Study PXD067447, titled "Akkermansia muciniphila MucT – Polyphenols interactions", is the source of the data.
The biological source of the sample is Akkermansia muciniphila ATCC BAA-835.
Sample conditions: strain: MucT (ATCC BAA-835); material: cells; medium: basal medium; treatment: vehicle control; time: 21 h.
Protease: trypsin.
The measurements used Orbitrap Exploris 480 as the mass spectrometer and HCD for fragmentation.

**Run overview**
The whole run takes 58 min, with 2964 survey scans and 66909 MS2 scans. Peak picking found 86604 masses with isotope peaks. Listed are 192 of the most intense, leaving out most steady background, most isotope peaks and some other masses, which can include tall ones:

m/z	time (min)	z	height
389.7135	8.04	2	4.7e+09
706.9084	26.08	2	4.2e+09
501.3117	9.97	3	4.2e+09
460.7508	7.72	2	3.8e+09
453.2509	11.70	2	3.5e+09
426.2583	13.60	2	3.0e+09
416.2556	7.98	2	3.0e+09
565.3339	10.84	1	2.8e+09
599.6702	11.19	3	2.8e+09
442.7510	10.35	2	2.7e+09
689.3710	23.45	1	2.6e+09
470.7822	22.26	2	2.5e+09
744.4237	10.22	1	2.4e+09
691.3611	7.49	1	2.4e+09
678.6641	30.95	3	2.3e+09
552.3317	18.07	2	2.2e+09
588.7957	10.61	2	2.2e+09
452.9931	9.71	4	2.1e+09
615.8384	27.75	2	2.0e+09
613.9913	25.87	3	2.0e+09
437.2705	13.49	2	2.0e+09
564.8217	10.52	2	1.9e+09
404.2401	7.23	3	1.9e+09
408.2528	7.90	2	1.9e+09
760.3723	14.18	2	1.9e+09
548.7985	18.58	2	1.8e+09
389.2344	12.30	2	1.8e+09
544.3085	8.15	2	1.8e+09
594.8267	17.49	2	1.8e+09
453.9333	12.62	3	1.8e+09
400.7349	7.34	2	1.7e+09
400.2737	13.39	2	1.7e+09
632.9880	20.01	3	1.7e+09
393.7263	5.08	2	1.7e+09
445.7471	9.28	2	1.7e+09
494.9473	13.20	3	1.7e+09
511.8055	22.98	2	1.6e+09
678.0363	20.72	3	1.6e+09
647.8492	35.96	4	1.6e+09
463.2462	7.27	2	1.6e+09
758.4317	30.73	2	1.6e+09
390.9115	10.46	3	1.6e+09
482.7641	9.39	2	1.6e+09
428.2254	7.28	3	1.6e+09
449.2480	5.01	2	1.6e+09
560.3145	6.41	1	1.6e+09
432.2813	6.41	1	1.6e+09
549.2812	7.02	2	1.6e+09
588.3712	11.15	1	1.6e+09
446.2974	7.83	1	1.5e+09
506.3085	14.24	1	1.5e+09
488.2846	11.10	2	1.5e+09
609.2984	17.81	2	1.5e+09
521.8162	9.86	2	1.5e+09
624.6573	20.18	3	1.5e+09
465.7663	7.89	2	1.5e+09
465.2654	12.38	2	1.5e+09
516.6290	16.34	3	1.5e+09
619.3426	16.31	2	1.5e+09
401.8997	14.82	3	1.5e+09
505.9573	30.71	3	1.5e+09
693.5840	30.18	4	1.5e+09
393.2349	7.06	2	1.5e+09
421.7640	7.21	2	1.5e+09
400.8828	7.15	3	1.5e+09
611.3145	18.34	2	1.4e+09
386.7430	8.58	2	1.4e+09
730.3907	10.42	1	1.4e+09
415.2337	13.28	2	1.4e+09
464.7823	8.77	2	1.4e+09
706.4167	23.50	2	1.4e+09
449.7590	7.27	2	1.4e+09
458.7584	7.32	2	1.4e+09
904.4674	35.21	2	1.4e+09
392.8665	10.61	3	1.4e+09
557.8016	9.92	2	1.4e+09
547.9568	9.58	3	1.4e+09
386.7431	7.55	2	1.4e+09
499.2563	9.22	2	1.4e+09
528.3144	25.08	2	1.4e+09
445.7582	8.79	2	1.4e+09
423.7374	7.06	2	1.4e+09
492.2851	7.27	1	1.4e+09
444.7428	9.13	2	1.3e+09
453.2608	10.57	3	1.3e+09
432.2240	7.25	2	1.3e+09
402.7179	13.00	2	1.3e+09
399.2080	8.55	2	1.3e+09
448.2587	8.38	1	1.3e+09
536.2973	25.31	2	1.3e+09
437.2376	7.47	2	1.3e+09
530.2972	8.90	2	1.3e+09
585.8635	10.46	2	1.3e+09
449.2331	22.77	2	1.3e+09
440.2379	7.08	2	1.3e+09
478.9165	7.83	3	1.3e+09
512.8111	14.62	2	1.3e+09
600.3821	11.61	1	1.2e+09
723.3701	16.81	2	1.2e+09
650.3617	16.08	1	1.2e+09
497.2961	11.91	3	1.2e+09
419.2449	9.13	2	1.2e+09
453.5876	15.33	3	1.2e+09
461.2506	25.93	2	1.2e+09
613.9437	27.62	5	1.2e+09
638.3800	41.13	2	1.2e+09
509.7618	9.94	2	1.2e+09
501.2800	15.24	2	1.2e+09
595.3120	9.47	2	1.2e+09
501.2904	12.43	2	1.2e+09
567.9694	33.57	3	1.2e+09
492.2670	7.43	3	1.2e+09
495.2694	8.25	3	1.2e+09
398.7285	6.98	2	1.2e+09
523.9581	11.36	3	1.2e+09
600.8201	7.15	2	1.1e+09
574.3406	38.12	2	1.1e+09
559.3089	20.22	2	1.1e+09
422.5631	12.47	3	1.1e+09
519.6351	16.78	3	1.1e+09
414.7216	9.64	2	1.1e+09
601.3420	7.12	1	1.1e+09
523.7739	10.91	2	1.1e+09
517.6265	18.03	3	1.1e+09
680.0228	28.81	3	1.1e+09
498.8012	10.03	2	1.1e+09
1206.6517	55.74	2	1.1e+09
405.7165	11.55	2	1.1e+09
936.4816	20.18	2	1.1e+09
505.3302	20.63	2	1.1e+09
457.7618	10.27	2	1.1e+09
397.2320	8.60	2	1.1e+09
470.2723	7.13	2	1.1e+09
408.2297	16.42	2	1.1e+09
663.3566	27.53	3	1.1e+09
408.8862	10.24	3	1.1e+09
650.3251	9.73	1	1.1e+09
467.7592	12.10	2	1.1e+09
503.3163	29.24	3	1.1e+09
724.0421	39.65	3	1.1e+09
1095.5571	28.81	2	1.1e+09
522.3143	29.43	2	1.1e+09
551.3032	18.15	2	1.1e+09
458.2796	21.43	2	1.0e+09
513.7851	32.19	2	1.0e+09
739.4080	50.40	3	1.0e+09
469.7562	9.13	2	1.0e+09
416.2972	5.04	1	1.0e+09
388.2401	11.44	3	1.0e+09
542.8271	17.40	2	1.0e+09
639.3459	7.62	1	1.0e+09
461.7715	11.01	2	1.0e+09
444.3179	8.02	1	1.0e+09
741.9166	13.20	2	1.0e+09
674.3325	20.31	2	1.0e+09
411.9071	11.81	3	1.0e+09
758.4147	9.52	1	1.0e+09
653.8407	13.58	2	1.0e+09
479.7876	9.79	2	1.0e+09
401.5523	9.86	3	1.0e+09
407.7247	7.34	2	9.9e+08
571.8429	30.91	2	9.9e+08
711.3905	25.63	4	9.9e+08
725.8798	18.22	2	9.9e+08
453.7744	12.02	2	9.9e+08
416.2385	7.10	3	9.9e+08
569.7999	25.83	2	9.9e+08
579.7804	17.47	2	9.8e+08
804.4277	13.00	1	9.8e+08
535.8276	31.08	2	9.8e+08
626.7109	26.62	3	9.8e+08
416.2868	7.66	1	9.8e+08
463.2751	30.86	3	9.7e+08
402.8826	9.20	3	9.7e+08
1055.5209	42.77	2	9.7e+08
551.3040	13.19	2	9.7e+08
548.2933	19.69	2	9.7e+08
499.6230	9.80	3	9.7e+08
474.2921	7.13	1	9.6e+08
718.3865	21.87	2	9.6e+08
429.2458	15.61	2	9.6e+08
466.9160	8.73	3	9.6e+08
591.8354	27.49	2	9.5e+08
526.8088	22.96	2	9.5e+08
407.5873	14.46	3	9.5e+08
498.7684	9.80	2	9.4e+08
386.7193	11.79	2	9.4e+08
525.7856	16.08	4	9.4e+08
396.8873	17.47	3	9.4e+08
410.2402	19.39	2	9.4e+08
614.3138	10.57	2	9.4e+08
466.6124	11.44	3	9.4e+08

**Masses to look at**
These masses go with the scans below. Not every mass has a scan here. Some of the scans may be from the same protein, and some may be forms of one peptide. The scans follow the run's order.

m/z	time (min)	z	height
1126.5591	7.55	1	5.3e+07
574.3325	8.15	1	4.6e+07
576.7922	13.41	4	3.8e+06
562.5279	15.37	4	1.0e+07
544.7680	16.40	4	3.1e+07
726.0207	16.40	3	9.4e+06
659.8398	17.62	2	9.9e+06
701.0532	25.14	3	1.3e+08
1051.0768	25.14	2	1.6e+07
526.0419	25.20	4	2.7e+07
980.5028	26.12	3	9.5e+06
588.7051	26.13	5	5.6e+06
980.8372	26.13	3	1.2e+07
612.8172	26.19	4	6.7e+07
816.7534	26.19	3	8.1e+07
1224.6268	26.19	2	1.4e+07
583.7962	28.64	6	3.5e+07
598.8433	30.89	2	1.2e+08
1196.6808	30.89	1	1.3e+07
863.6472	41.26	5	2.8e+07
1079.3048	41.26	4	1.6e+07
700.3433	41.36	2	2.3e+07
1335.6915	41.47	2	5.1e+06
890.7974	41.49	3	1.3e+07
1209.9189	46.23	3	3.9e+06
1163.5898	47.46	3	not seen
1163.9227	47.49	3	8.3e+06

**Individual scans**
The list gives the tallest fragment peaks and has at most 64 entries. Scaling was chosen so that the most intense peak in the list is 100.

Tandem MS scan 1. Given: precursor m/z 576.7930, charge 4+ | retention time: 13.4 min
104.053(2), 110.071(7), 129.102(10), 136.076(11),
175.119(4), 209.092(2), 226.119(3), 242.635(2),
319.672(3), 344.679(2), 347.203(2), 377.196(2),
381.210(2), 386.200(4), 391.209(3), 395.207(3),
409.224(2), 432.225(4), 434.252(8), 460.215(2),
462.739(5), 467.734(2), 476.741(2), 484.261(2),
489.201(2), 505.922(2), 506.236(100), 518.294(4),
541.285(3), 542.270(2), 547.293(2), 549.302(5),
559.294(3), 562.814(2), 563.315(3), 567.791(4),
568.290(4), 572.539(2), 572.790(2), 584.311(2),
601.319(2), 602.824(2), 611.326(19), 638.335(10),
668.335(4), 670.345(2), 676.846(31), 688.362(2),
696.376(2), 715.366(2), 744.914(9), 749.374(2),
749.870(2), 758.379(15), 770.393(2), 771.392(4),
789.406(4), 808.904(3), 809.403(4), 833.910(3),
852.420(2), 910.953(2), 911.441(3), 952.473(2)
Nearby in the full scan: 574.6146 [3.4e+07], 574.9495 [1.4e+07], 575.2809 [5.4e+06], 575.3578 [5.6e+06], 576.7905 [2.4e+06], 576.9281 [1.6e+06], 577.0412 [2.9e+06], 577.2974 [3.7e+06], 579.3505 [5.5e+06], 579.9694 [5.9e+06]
Proposed sequence: KRGGVCSTYMADRLQPGHTAR
Estimated confidence: 0.99
From: assimilatory sulfite reductase (NADPH) (Amuc_0631, B2UPJ1)
Annotated peaks: 104.053 [M immonium]; 110.071 [H immonium]; 136.076 [Y immonium]; 175.119 [y1]; 226.119 [internal-QP]; 242.635 [y4^2+]; 319.672 [y6^2+]; 344.679 [b7^2+]; 347.203 [y3]; 386.200 [b8-H2O^2+]; 395.207 [b8^2+]; 467.734 [b9-H2O^2+]; 476.741 [b9^2+]; 484.261 [y4]; 505.922 [y13^3+]; 518.294 [y9^2+]; 541.285 [y5]; 572.539 [precursor-NH3^4+]; 572.790 [precursor-NH3^4+ M+1]; 601.319 [b6]; 611.326 [y11^2+]; 638.335 [y6]; 668.335 [y12-NH3^2+]; 670.345 [b7-H2O]; 676.846 [y12^2+]; 688.362 [b7]; 749.374 [y7-NH3]; 749.870 [y13-NH3^2+]; 758.379 [y13^2+]; 771.392 [b8-H2O]; 789.406 [b8]; 808.904 [y14^2+]; 809.403 [y14^2+ M+1]; 833.910 [b15^2+]; 852.420 [y15^2+]; 910.953 [b17^2+]; 952.473 [b9]

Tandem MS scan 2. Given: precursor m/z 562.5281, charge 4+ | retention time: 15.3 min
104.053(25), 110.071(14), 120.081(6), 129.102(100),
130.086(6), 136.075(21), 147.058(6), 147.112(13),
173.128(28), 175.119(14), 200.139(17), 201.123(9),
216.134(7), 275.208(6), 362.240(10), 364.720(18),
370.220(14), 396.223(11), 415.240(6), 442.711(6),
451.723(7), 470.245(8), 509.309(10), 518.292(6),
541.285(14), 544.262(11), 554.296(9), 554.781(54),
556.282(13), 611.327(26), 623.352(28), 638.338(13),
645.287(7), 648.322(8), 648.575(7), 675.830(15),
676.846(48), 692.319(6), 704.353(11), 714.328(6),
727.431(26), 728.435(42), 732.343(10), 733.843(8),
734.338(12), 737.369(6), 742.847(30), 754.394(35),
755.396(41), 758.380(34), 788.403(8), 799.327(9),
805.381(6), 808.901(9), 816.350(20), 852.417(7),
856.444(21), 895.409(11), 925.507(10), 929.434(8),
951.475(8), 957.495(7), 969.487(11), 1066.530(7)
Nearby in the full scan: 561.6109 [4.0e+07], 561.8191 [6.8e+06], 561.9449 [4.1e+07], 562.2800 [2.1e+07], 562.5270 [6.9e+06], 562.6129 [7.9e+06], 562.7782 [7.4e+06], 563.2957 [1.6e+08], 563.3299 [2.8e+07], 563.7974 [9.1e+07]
Compared with scan 1, the neutral mass is about 57.06 Da lighter. Shared peaks include that scan's y5, y6, y9^2+, y11^2+, y12^2+, y13^2+, y14^2+ and y15^2+. Shifted by that mass, divided by the ion's charge: that scan's b6 to 544.262 (b5 here), b8 to 732.343 (b7 here), b9 to 895.409 (b8 here), b15^2+ to 805.381 (b14^2+ here).
Proposed sequence: RGGVC[+71.0371]STYMADRLQPGHTAR
Estimated confidence: 0.90
From: assimilatory sulfite reductase (NADPH) (Amuc_0631, B2UPJ1)
Annotated peaks: 104.053 [M immonium]; 110.071 [H immonium]; 136.075 [Y immonium]; 175.119 [y1]; 370.220 [b4]; 396.223 [internal-LQPG]; 518.292 [y9^2+]; 541.285 [y5]; 544.262 [b5]; 611.327 [y11^2+]; 638.338 [y6]; 676.846 [y12^2+]; 704.353 [a7]; 714.328 [b7-H2O]; 732.343 [b7]; 758.380 [y13^2+]; 805.381 [b14^2+]; 808.901 [y14^2+]; 852.417 [y15^2+]; 895.409 [b8]

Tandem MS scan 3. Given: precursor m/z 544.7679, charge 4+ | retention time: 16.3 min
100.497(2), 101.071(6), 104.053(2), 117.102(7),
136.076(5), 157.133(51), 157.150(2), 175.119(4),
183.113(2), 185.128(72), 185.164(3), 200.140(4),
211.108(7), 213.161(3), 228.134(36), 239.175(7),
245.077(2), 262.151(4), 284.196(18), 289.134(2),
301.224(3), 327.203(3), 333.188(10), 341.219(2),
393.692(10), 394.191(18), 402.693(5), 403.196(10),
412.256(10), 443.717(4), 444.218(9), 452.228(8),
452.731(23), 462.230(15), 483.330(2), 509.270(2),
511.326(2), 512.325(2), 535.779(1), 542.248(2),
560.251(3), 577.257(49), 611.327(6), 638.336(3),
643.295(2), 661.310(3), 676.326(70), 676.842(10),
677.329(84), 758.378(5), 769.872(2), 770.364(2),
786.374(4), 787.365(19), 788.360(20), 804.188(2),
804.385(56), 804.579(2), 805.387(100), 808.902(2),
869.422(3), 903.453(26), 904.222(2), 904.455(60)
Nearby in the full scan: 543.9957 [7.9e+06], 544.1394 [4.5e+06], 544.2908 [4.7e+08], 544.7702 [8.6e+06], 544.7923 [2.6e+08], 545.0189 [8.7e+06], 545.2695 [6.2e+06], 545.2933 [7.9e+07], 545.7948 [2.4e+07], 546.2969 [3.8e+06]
Relative to scan 2, this peptide measures about 71.04 Da lighter. Recurring here: that scan's y1, y6, y11^2+, y12^2+, y13^2+ and y14^2+. Moved by the same mass, divided by the ion's charge: scan 2's b7 to 661.310, b14^2+ to 769.872.
Proposed sequence: RGGVCSTYMADRLQPGHTAR
Estimated confidence: 0.90
From: assimilatory sulfite reductase (NADPH) (Amuc_0631, B2UPJ1)
Annotated peaks: 101.071 [Q immonium]; 104.053 [M immonium]; 136.076 [Y immonium]; 175.119 [y1]; 542.248 [b6-H2O]; 611.327 [y11^2+]; 638.336 [y6]; 643.295 [b7-H2O]; 661.310 [b7]; 676.842 [y12^2+]; 758.378 [y13^2+]; 769.872 [b14^2+]; 808.902 [y14^2+]
Apparently also in the isolation window: ALVQVDEASR (2+, m/z 544.29): 185.128 [b2]; 262.151 [y2]; 284.196 [b3]; 333.188 [y3]; 412.256 [b4]; 462.230 [y4]; 511.326 [b5]; 577.257 [y5]; 676.326 [y6]; 804.385 [y7]; 903.453 [y8]

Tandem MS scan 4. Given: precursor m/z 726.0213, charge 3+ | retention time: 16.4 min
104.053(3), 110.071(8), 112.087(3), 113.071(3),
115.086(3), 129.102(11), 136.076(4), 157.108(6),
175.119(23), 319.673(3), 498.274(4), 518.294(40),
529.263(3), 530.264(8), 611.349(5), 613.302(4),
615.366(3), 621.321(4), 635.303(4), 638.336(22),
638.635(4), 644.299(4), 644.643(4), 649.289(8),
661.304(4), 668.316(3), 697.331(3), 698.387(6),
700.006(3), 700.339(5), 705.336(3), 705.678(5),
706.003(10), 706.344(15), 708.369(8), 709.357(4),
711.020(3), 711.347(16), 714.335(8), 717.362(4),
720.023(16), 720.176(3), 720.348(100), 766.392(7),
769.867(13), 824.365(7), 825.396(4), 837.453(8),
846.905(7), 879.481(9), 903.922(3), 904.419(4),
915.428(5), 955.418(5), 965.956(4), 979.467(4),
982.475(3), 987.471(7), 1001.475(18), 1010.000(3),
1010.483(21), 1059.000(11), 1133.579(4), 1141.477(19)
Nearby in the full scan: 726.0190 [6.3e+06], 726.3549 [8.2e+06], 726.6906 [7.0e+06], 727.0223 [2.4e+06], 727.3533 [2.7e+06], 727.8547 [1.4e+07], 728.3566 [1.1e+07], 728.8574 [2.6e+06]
The same neutral mass as scan 3, in a different charge state and at about the same time. Recurring here: that scan's b7, b14^2+, y1 and y6.
Proposed sequence: RGGVCSTYMADRLQPGHTAR
Estimated confidence: 0.99
From: assimilatory sulfite reductase (NADPH) (Amuc_0631, B2UPJ1)
Annotated peaks: 104.053 [M immonium]; 110.071 [H immonium]; 112.087 [R-NH3 immonium]; 136.076 [Y immonium]; 157.108 [y1-H2O]; 175.119 [y1]; 319.673 [y6^2+]; 518.294 [y9^2+]; 621.321 [y6-NH3]; 638.336 [y6]; 649.289 [b12^2+]; 661.304 [b7]; 697.331 [b13-NH3^2+]; 720.023 [precursor-H2O^3+]; 720.348 [precursor-NH3^3+]; 766.392 [y7]; 769.867 [b14^2+]; 824.365 [b8]; 846.905 [b16^2+]; 879.481 [y8]; 903.922 [y16^2+]; 904.419 [y16^2+ M+1]; 915.428 [b17^2+]; 955.418 [b9]; 965.956 [b18^2+]; 1001.475 [b19^2+]; 1010.483 [y19^2+]; 1133.579 [y10-NH3]; 1141.477 [b11]

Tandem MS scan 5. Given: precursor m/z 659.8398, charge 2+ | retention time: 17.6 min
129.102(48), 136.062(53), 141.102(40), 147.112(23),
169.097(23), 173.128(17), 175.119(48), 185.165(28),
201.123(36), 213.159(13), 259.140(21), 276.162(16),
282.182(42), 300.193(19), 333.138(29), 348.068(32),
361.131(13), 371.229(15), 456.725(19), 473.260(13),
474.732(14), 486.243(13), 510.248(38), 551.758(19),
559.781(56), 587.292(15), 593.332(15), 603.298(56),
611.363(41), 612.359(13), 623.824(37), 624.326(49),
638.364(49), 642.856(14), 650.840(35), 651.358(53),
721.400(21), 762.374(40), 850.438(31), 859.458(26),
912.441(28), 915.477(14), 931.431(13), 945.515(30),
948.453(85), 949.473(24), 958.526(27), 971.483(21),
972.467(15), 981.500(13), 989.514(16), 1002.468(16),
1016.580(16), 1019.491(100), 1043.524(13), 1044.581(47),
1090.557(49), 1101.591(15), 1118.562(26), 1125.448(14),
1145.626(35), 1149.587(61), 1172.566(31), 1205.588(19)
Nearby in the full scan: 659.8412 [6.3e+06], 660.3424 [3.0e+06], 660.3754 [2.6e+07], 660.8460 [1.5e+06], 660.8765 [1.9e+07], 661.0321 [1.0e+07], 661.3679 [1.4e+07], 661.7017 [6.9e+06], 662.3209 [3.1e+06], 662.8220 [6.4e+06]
Proposed sequence: LSVAWSRDQEK
Estimated confidence: 0.99
From: assimilatory sulfite reductase (NADPH) (Amuc_0631, B2UPJ1)
Annotated peaks: 129.102 [y1-H2O]; 147.112 [y1]; 173.128 [a2]; 201.123 [b2]; 282.182 [b3-H2O]; 300.193 [b3]; 371.229 [b4]; 474.732 [y7^2+]; 510.248 [y8^2+]; 559.781 [y9^2+]; 603.298 [y10^2+]; 650.840 [precursor-H2O^2+]; 762.374 [y6]; 915.477 [b8]; 931.431 [y7-NH3]; 948.453 [y7]; 1002.468 [y8-NH3]; 1019.491 [y8]; 1043.524 [b9]; 1118.562 [y9]; 1172.566 [b10]; 1205.588 [y10]
Apparently also in the isolation window: VLTREQFAVTR (2+, m/z 660.38): 175.119 [y1]; 213.159 [b2]; 721.400 [y6]; 850.438 [y7]; 945.515 [b8]; 1044.581 [b9]; 1145.626 [b10]

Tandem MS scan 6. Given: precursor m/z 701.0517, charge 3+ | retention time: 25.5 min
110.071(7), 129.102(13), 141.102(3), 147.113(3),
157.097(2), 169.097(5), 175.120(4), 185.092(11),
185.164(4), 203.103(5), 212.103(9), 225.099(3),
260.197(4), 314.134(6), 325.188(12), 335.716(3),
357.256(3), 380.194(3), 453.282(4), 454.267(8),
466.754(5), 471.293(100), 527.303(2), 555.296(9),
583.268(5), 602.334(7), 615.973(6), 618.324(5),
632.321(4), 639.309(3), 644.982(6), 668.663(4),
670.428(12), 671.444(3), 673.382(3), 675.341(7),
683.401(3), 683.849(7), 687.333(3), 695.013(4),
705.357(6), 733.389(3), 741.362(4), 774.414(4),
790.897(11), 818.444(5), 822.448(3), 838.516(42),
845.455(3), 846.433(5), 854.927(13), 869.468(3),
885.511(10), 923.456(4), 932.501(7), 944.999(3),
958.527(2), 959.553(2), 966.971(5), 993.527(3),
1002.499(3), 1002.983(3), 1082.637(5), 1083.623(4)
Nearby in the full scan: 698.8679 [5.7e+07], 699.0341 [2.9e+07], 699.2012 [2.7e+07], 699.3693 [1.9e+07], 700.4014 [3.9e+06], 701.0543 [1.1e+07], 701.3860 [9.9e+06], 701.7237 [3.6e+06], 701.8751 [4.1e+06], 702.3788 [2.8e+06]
Proposed sequence: TTEPYGKKNPFPAPVLSVR
Estimated confidence: 0.90
From: assimilatory sulfite reductase (NADPH) (Amuc_0631, B2UPJ1)
Annotated peaks: 175.120 [y1]; 185.092 [b2-H2O]; 203.103 [b2]; 314.134 [b3-H2O]; 335.716 [y6^2+]; 380.194 [b7-H2O^2+]; 632.321 [b11^2+]; 670.428 [y6]; 838.516 [y8]; 885.511 [y16^2+]; 1002.499 [b9-NH3]; 1082.637 [y10]

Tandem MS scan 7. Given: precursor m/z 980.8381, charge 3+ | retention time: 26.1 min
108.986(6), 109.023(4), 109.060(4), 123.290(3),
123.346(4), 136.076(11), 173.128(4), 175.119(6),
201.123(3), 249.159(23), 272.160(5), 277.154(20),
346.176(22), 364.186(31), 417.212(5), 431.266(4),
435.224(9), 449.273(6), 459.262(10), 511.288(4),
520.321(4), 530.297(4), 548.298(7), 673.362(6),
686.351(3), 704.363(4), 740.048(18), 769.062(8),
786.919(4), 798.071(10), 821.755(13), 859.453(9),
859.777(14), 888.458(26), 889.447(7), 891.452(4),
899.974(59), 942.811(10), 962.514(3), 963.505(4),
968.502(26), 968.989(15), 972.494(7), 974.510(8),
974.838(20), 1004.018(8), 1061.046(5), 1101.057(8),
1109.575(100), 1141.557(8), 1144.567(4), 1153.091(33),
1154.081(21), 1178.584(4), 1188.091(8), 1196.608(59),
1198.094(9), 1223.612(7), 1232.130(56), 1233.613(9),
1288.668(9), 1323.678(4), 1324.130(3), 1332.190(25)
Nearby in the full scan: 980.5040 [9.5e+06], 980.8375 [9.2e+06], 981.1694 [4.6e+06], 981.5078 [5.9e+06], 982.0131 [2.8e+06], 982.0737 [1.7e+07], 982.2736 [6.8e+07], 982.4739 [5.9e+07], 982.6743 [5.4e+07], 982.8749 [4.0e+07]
Proposed sequence: LYSIASSPNAHPEEVHLCVGAVRYTAR
Estimated confidence: 0.90
From: assimilatory sulfite reductase (NADPH) (Amuc_0631, B2UPJ1) (or a close relative)
Annotated peaks: 136.076 [Y immonium]; 175.119 [y1]; 249.159 [a2]; 272.160 [internal-SIA]; 277.154 [b2]; 346.176 [b3-H2O]; 364.186 [b3]; 435.224 [internal-YSIA]; 459.262 [b4-H2O]; 530.297 [b5-H2O]; 673.362 [y12^2+]; 704.363 [b7-H2O]; 891.452 [y16-H2O^2+]; 968.989 [y17^2+]; 974.838 [precursor-H2O^3+]; 1101.057 [y20-H2O^2+]; 1141.557 [b11]; 1144.567 [y21-H2O^2+]; 1188.091 [y22-H2O^2+]; 1223.612 [y23-H2O^2+]; 1323.678 [y25-H2O^2+]

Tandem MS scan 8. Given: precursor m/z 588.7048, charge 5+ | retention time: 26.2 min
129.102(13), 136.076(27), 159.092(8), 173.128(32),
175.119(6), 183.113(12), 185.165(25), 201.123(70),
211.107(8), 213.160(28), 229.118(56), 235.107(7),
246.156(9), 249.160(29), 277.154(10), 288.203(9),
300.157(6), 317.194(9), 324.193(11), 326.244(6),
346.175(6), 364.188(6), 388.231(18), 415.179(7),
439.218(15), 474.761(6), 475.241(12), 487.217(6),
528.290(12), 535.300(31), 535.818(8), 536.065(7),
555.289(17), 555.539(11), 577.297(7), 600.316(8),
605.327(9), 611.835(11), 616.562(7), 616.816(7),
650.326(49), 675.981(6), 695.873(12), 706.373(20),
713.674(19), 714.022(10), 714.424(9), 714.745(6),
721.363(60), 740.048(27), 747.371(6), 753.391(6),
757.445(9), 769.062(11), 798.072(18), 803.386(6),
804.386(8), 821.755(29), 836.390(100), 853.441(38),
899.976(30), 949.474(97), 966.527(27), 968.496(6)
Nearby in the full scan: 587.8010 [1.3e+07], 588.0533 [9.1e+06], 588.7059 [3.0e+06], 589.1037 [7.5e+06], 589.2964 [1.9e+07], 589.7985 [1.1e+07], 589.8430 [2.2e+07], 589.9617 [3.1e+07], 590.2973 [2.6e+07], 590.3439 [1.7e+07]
Proposed sequence: LYSIASSPNAHPEQVHLCVGAVRYTAR
Estimated confidence: 0.90
From: assimilatory sulfite reductase (NADPH) (Amuc_0631, B2UPJ1)
Annotated peaks: 136.076 [Y immonium]; 175.119 [y1]; 246.156 [y2]; 249.160 [a2]; 277.154 [b2]; 346.175 [b3-H2O]; 364.188 [b3]; 600.316 [y16^3+]; 740.048 [y20^3+]; 769.062 [y21^3+]; 798.072 [y22^3+]; 821.755 [y23^3+]; 899.976 [y16^2+]; 968.496 [y17^2+]
Apparently also in the isolation window: EVLDADFAAAR (2+, m/z 589.30): 229.118 [b2]; 317.194 [y3]; 388.231 [y4]; 535.300 [y5]; 650.326 [y6]; 721.363 [y7]; 836.390 [y8]; 949.474 [y9]

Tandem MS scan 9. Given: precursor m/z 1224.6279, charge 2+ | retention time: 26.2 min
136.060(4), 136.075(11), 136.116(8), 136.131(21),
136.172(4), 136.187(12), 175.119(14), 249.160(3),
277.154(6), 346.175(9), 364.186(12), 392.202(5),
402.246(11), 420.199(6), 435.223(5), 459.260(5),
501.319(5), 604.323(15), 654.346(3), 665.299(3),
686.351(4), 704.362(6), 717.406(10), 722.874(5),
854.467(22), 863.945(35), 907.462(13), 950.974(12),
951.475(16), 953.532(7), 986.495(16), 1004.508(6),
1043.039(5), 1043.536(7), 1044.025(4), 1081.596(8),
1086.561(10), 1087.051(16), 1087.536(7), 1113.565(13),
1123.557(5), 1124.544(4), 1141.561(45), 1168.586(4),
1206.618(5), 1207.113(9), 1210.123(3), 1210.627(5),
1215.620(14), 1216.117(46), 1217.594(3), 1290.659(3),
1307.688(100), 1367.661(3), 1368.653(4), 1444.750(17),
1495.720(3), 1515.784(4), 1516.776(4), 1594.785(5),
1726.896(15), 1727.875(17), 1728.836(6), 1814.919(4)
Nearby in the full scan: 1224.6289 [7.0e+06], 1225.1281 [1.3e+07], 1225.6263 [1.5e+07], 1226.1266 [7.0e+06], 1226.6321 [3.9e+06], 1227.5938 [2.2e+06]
Compared with scan 8, this peptide measures about 491.25 Da lighter. The peaks in common include that scan's b2, b3 and y1. Shifted by that mass, divided by the ion's charge: scan 8's y16^2+ to 654.346 (y12^2+ here), y17^2+ to 722.874 (y13^2+ here).
Proposed sequence: LYSIASSPNAHPEQVHLCVGAVR
Estimated confidence: 0.99
From: assimilatory sulfite reductase (NADPH) (Amuc_0631, B2UPJ1)
Annotated peaks: 136.075 [Y immonium]; 175.119 [y1]; 249.160 [a2]; 277.154 [b2]; 346.175 [b3-H2O]; 364.186 [b3]; 402.246 [y4]; 420.199 [internal-PNAH]; 435.223 [internal-YSIA]; 459.260 [b4-H2O]; 501.319 [y5]; 604.323 [y6]; 654.346 [y12^2+]; 704.362 [b7-H2O]; 717.406 [y7]; 722.874 [y13^2+]; 854.467 [y8]; 863.945 [y16^2+]; 907.462 [y17^2+]; 950.974 [y18^2+]; 951.475 [y18^2+ M+1]; 953.532 [y9]; 986.495 [y19^2+]; 1004.508 [b10]; 1043.039 [y20^2+]; 1043.536 [y20^2+ M+1]; 1081.596 [y10]; 1086.561 [y21^2+]; 1113.565 [a11]; 1123.557 [b11-H2O]; 1124.544 [b11-NH3]; 1141.561 [b11]; 1210.627 [y11]; 1215.620 [precursor-H2O^2+]; 1216.117 [precursor-NH3^2+]; 1290.659 [y12-NH3]; 1307.688 [y12]; 1367.661 [b13]; 1368.653 [b13 M+1]; 1444.750 [y13]; 1495.720 [b14]; 1515.784 [y14]; 1516.776 [y14 M+1]; 1594.785 [b15]; 1726.896 [y16]

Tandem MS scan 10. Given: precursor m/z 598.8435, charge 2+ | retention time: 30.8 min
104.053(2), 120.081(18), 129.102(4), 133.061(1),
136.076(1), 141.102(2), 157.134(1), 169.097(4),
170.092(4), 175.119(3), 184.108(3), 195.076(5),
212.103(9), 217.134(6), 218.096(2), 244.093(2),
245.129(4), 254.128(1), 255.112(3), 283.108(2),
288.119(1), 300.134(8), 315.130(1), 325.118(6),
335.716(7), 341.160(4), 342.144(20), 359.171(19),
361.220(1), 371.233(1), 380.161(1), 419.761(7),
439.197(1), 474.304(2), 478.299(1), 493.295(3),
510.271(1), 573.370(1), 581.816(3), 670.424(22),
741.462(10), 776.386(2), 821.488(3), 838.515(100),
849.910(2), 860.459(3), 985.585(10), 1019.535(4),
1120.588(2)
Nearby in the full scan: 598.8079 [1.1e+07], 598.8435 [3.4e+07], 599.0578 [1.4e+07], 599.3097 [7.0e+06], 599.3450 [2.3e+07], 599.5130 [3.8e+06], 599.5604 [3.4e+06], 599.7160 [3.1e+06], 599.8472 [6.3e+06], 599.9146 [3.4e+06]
Compared with scan 6, the neutral mass is about 904.46 Da lighter. Recurring here: scan 6's y1, y6, y6^2+ and y8.
Proposed sequence: NPFPAPVLSVR
Estimated confidence: 0.99
From: assimilatory sulfite reductase (NADPH) (Amuc_0631, B2UPJ1)
Annotated peaks: 120.081 [F immonium]; 141.102 [internal-PA-CO]; 169.097 [internal-PA]; 175.119 [y1]; 184.108 [a2]; 195.076 [b2-NH3]; 212.103 [b2]; 217.134 [internal-PF-CO]; 245.129 [internal-PF]; 335.716 [y6^2+]; 341.160 [b3-H2O]; 342.144 [b3-NH3]; 359.171 [b3]; 361.220 [y3]; 371.233 [y7^2+]; 419.761 [y8^2+]; 439.197 [b4-NH3]; 474.304 [y4]; 478.299 [internal-PAPVL]; 493.295 [y9^2+]; 510.271 [internal-PFPAP]; 573.370 [y5]; 670.424 [y6]; 741.462 [y7]; 821.488 [y8-NH3]; 838.515 [y8]; 985.585 [y9]

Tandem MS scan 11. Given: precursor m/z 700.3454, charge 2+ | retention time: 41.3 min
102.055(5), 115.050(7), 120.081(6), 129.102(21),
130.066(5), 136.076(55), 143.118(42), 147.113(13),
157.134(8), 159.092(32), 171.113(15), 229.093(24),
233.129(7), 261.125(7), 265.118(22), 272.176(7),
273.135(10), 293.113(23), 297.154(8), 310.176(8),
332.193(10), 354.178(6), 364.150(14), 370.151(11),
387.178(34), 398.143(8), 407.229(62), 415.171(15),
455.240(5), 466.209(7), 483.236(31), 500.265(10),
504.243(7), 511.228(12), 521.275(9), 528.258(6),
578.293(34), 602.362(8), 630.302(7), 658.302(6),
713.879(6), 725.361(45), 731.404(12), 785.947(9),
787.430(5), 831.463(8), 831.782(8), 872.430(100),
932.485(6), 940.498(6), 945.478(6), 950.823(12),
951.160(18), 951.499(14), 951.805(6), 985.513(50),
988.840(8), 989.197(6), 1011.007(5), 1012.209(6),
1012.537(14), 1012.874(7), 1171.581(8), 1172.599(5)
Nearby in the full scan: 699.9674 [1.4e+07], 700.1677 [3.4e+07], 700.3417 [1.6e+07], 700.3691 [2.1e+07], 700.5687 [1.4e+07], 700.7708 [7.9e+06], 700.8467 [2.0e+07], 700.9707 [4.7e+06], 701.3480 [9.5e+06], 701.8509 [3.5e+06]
Proposed sequence: GGNWLFFGNPYK
Estimated confidence: 0.99
From: assimilatory sulfite reductase (NADPH) (Amuc_0631, B2UPJ1)
Annotated peaks: 115.050 [b2]; 120.081 [F immonium]; 129.102 [y1-H2O]; 136.076 [Y immonium]; 147.113 [y1]; 159.092 [W immonium]; 229.093 [b3]; 233.129 [internal-PY-CO]; 261.125 [internal-PY]; 310.176 [y2]; 387.178 [a4]; 398.143 [b4-NH3]; 407.229 [y3]; 415.171 [b4]; 466.209 [internal-FFGN]; 500.265 [a5]; 504.243 [y4-NH3]; 511.228 [b5-NH3]; 521.275 [y4]; 528.258 [b5]; 578.293 [y5]; 658.302 [b6-NH3]; 725.361 [y6]; 872.430 [y7]; 985.513 [y8]

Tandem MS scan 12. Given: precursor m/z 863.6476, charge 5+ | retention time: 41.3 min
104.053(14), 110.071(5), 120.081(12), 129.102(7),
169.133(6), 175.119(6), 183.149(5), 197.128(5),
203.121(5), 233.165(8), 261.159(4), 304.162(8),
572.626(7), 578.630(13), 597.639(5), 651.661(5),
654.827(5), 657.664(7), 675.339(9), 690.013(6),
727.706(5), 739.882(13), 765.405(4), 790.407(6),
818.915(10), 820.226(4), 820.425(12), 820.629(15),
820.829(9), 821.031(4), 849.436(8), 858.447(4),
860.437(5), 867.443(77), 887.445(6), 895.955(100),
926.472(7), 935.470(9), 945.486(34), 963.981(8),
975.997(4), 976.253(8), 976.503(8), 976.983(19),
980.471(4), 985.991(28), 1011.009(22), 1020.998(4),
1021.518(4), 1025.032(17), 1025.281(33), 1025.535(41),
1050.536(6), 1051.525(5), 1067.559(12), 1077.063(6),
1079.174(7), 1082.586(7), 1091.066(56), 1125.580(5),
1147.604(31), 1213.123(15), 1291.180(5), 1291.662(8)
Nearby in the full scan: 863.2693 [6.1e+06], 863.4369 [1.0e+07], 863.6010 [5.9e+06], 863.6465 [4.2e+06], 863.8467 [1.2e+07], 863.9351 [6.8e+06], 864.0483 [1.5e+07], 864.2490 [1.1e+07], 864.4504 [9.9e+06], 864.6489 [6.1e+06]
Proposed sequence: VFVHTNKNFRLPEDGDTPIIMVGPGTGIAPFRAFWEER
Estimated confidence: 0.90
From: assimilatory sulfite reductase (NADPH) (Amuc_0631, B2UPJ1)
Annotated peaks: 104.053 [M immonium]; 110.071 [H immonium]; 120.081 [F immonium]; 175.119 [y1]; 304.162 [y2]; 578.630 [y15^3+]; 597.639 [y16^3+]; 654.827 [y10^2+]; 657.664 [b17^3+]; 690.013 [b18^3+]; 727.706 [b19^3+]; 739.882 [y12^2+]; 765.405 [b20^3+]; 790.407 [y13^2+]; 818.915 [y14^2+]; 849.436 [b14^2+]; 858.447 [y15-H2O^2+]; 867.443 [y15^2+]; 887.445 [y16-NH3^2+]; 895.955 [y16^2+]; 926.472 [b16-H2O^2+]; 935.470 [b16^2+]; 945.486 [y17^2+]; 976.983 [b17-H2O^2+]; 985.991 [b17^2+]; 1011.009 [y18^2+]; 1067.559 [y19^2+]; 1091.066 [b19^2+]; 1125.580 [y30^3+]; 1147.604 [b20^2+]; 1213.123 [b21^2+]; 1291.180 [b23^2+]

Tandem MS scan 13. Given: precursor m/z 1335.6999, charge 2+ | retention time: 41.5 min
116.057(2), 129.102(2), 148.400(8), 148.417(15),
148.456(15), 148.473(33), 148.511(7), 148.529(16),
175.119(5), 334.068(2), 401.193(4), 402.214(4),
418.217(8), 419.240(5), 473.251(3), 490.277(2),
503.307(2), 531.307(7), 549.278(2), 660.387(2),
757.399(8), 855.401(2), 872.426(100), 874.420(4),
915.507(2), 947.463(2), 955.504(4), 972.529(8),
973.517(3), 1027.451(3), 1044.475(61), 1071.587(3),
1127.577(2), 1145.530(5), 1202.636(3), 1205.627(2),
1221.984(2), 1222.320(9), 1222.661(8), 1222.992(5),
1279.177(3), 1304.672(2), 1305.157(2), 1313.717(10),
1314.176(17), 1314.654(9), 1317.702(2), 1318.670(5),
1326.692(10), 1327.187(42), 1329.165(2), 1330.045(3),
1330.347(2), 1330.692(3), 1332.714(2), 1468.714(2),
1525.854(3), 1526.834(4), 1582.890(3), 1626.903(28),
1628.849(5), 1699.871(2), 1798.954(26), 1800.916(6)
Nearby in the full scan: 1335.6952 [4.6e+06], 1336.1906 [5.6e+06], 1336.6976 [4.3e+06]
Proposed sequence: NFRLPEDGDTPIIMVGPGTGIAPFR
Estimated confidence: 0.90
From: assimilatory sulfite reductase (NADPH) (Amuc_0631, B2UPJ1)
Annotated peaks: 175.119 [y1]; 401.193 [b3-NH3]; 402.214 [y3-NH3]; 418.217 [b3]; 419.240 [y3]; 473.251 [y4-NH3]; 490.277 [y4]; 503.307 [a4]; 531.307 [b4]; 660.387 [y6]; 757.399 [b6]; 855.401 [b7-NH3]; 872.426 [b7]; 915.507 [y9]; 955.504 [y10-NH3]; 972.529 [y10]; 1027.451 [b9-NH3]; 1044.475 [b9]; 1071.587 [y11]; 1145.530 [b10]; 1202.636 [y12]; 1326.692 [precursor-H2O^2+]; 1327.187 [precursor-NH3^2+]; 1525.854 [y15]; 1626.903 [y16]; 1798.954 [y18]

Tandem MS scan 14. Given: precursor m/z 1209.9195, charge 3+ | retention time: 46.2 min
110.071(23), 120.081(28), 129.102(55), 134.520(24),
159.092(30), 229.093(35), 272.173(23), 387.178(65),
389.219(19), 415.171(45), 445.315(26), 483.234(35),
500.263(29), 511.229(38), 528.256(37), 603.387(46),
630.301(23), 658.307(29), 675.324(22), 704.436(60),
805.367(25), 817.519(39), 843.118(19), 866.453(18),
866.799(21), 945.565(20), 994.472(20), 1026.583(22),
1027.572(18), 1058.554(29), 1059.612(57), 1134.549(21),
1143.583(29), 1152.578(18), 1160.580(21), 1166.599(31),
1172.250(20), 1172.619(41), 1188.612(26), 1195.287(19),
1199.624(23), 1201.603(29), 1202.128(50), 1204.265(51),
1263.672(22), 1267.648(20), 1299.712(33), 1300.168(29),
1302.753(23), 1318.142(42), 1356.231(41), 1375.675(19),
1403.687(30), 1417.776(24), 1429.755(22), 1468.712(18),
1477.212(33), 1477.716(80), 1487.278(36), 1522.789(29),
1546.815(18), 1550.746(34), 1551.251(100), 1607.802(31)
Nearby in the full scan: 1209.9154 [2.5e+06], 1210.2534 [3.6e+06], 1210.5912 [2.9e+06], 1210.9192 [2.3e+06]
Proposed sequence: GGNWLFFGNPYKATDFCYEDELN[+0.9840]QLTGTGKLK
Estimated confidence: 0.40
Could also be: GGNWLFFGNPYKATDFCYEDELNQ[+0.9840]LTGTGKLK 0.10
From: assimilatory sulfite reductase (NADPH) (Amuc_0631, B2UPJ1), if the peptide is right
Annotated peaks, taking the likeliest candidate: 120.081 [F immonium]; 129.102 [y1-H2O]; 159.092 [W immonium]; 229.093 [b3]; 387.178 [a4]; 389.219 [internal-PYK]; 415.171 [b4]; 445.315 [y4]; 500.263 [a5]; 511.229 [b5-NH3]; 528.256 [b5]; 603.387 [y6]; 658.307 [b6-NH3]; 675.324 [b6]; 704.436 [y7]; 805.367 [b7-NH3]; 817.519 [y8]; 945.565 [y9]; 1302.753 [y12]; 1318.142 [y23^2+]; 1403.687 [y25^2+]; 1417.776 [y13]; 1468.712 [y26-NH3^2+]; 1477.212 [y26^2+]; 1477.716 [y26^2+ M+1]; 1546.815 [y14]; 1550.746 [y27^2+]; 1551.251 [y27^2+ M+1]

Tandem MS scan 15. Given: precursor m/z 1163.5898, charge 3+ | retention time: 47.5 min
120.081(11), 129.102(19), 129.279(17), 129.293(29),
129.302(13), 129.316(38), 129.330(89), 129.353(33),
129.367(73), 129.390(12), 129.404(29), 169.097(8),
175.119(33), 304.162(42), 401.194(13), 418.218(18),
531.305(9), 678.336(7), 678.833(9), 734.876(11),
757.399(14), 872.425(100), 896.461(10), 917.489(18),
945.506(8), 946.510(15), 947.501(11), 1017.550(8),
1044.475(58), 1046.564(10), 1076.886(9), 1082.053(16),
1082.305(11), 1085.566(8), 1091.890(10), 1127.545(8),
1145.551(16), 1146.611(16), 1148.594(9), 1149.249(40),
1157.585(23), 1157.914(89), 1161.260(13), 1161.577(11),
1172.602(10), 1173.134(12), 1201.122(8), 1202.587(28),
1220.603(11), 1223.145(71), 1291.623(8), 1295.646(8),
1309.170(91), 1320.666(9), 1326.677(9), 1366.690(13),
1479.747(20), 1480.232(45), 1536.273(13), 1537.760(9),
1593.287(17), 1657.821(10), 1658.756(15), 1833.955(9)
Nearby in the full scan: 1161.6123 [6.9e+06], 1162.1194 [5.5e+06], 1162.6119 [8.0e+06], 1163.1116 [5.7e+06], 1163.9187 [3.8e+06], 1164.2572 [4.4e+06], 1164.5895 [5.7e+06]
Compared with scan 13, this peptide measures about 818.36 Da heavier. The peaks in common include scan 13's b3, b4, b6, b7, b9 and y1.
Proposed sequence: NFRLPEDGDTPIIMVGPGTGIAPFRAFWEER
Estimated confidence: 0.90
From: assimilatory sulfite reductase (NADPH) (Amuc_0631, B2UPJ1)
Annotated peaks: 120.081 [F immonium]; 169.097 [internal-AP]; 175.119 [y1]; 304.162 [y2]; 401.194 [b3-NH3]; 418.218 [b3]; 531.305 [b4]; 678.336 [b12^2+]; 678.833 [b12^2+ M+1]; 734.876 [b13^2+]; 757.399 [b6]; 872.425 [b7]; 1044.475 [b9]; 1082.053 [b21-H2O^2+]; 1157.585 [precursor-H2O^3+]; 1157.914 [precursor-NH3^3+]; 1172.602 [y21^2+]; 1220.603 [y9-NH3]; 1223.145 [y22^2+]; 1291.623 [y10-NH3]; 1309.170 [y24^2+]; 1326.677 [b25^2+]; 1366.690 [y25^2+]; 1479.747 [y27^2+]; 1536.273 [y28^2+]; 1593.287 [b29^2+]; 1657.821 [b30^2+]

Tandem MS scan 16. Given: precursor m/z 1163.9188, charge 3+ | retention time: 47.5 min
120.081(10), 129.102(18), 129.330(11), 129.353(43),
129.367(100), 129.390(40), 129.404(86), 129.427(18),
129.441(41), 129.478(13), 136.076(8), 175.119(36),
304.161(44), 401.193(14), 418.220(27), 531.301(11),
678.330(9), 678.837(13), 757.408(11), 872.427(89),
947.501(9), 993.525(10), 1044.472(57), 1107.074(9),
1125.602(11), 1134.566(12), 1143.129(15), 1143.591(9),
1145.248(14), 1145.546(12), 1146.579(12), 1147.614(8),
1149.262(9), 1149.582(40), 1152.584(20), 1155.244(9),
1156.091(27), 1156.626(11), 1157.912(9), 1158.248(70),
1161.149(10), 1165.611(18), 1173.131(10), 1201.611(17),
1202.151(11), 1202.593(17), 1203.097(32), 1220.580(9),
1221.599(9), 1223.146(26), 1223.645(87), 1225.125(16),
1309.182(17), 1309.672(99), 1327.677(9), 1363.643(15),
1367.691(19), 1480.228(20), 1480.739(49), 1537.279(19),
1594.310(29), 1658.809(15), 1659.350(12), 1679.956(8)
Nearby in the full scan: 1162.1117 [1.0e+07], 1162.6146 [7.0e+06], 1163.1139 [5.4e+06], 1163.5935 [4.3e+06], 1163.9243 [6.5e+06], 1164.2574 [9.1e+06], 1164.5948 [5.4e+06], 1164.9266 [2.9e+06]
Proposed sequence: NFRLPEDGDTPIIMVGPGTGIAPFRAFWEER via the M+1 peak
Estimated confidence: 0.40
From: assimilatory sulfite reductase (NADPH) (Amuc_0631, B2UPJ1), if the peptide is right
Annotated peaks: 120.081 [F immonium]; 175.119 [y1]; 304.161 [y2]; 401.193 [b3-NH3]; 418.220 [b3]; 531.301 [b4]; 678.330 [b12^2+]; 678.837 [b12^2+ M+1]; 757.408 [b6]; 872.427 [b7]; 1044.472 [b9]; 1157.912 [precursor-NH3^3+]; 1158.248 [precursor-NH3^3+ M+1]; 1220.580 [y9-NH3]; 1223.146 [y22^2+]; 1223.645 [y22^2+ M+1]; 1309.182 [y24^2+]; 1309.672 [y24^2+ M+1]

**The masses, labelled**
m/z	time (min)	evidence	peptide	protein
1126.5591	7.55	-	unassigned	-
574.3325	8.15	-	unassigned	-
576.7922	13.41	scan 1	KRGGVCSTYMADRLQPGHTAR	assimilatory sulfite reductase (NADPH) (B2UPJ1)
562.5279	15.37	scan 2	RGGVC[+71.0371]STYMADRLQPGHTAR	assimilatory sulfite reductase (NADPH) (B2UPJ1)
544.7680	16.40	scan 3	RGGVCSTYMADRLQPGHTAR	assimilatory sulfite reductase (NADPH) (B2UPJ1)
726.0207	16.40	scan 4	RGGVCSTYMADRLQPGHTAR	assimilatory sulfite reductase (NADPH) (B2UPJ1)
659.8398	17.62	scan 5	LSVAWSRDQEK	assimilatory sulfite reductase (NADPH) (B2UPJ1)
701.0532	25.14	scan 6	TTEPYGKKNPFPAPVLSVR	assimilatory sulfite reductase (NADPH) (B2UPJ1)
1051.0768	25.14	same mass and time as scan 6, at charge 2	TTEPYGKKNPFPAPVLSVR	assimilatory sulfite reductase (NADPH) (B2UPJ1)
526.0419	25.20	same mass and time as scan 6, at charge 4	TTEPYGKKNPFPAPVLSVR	assimilatory sulfite reductase (NADPH) (B2UPJ1)
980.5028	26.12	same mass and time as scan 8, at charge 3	LYSIASSPNAHPEQVHLCVGAVRYTAR	assimilatory sulfite reductase (NADPH) (B2UPJ1)
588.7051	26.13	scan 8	LYSIASSPNAHPEQVHLCVGAVRYTAR	assimilatory sulfite reductase (NADPH) (B2UPJ1)
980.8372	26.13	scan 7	LYSIASSPNAHPEEVHLCVGAVRYTAR	assimilatory sulfite reductase (NADPH) (B2UPJ1) (or a close relative)
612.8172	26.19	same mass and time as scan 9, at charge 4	LYSIASSPNAHPEQVHLCVGAVR	assimilatory sulfite reductase (NADPH) (B2UPJ1)
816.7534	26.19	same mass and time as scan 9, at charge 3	LYSIASSPNAHPEQVHLCVGAVR	assimilatory sulfite reductase (NADPH) (B2UPJ1)
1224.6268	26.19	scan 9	LYSIASSPNAHPEQVHLCVGAVR	assimilatory sulfite reductase (NADPH) (B2UPJ1)
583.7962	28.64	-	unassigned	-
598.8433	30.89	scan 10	NPFPAPVLSVR	assimilatory sulfite reductase (NADPH) (B2UPJ1)
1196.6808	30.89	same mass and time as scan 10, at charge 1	NPFPAPVLSVR	assimilatory sulfite reductase (NADPH) (B2UPJ1)
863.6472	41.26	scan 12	VFVHTNKNFRLPEDGDTPIIMVGPGTGIAPFRAFWEER	assimilatory sulfite reductase (NADPH) (B2UPJ1)
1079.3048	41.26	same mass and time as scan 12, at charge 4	VFVHTNKNFRLPEDGDTPIIMVGPGTGIAPFRAFWEER	assimilatory sulfite reductase (NADPH) (B2UPJ1)
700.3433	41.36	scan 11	GGNWLFFGNPYK	assimilatory sulfite reductase (NADPH) (B2UPJ1)
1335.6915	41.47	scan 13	NFRLPEDGDTPIIMVGPGTGIAPFR	assimilatory sulfite reductase (NADPH) (B2UPJ1)
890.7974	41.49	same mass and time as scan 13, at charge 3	NFRLPEDGDTPIIMVGPGTGIAPFR	assimilatory sulfite reductase (NADPH) (B2UPJ1)
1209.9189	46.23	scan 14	GGNWLFFGNPYKATDFCYEDELN[+0.9840]QLTGTGKLK (only a guess)	assimilatory sulfite reductase (NADPH) (B2UPJ1), if the peptide is right
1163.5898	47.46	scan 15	NFRLPEDGDTPIIMVGPGTGIAPFRAFWEER	assimilatory sulfite reductase (NADPH) (B2UPJ1)
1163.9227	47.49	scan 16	NFRLPEDGDTPIIMVGPGTGIAPFRAFWEER via the M+1 peak (only a guess)	assimilatory sulfite reductase (NADPH) (B2UPJ1), if the peptide is right

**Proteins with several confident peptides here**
- Scans 1, 2, 3, 4, 5, 6, 7, 8, 9, 10, 11, 12, 13 and 15: 12 peptides of assimilatory sulfite reductase (NADPH) (Amuc_0631, B2UPJ1). These scans cover residues 2-20, 165-191, 194-252, 259-270 and 291-301 of its 376 residues. 1 of the peptides could also come from a close relative. Scans 14 and 16 may belong here too.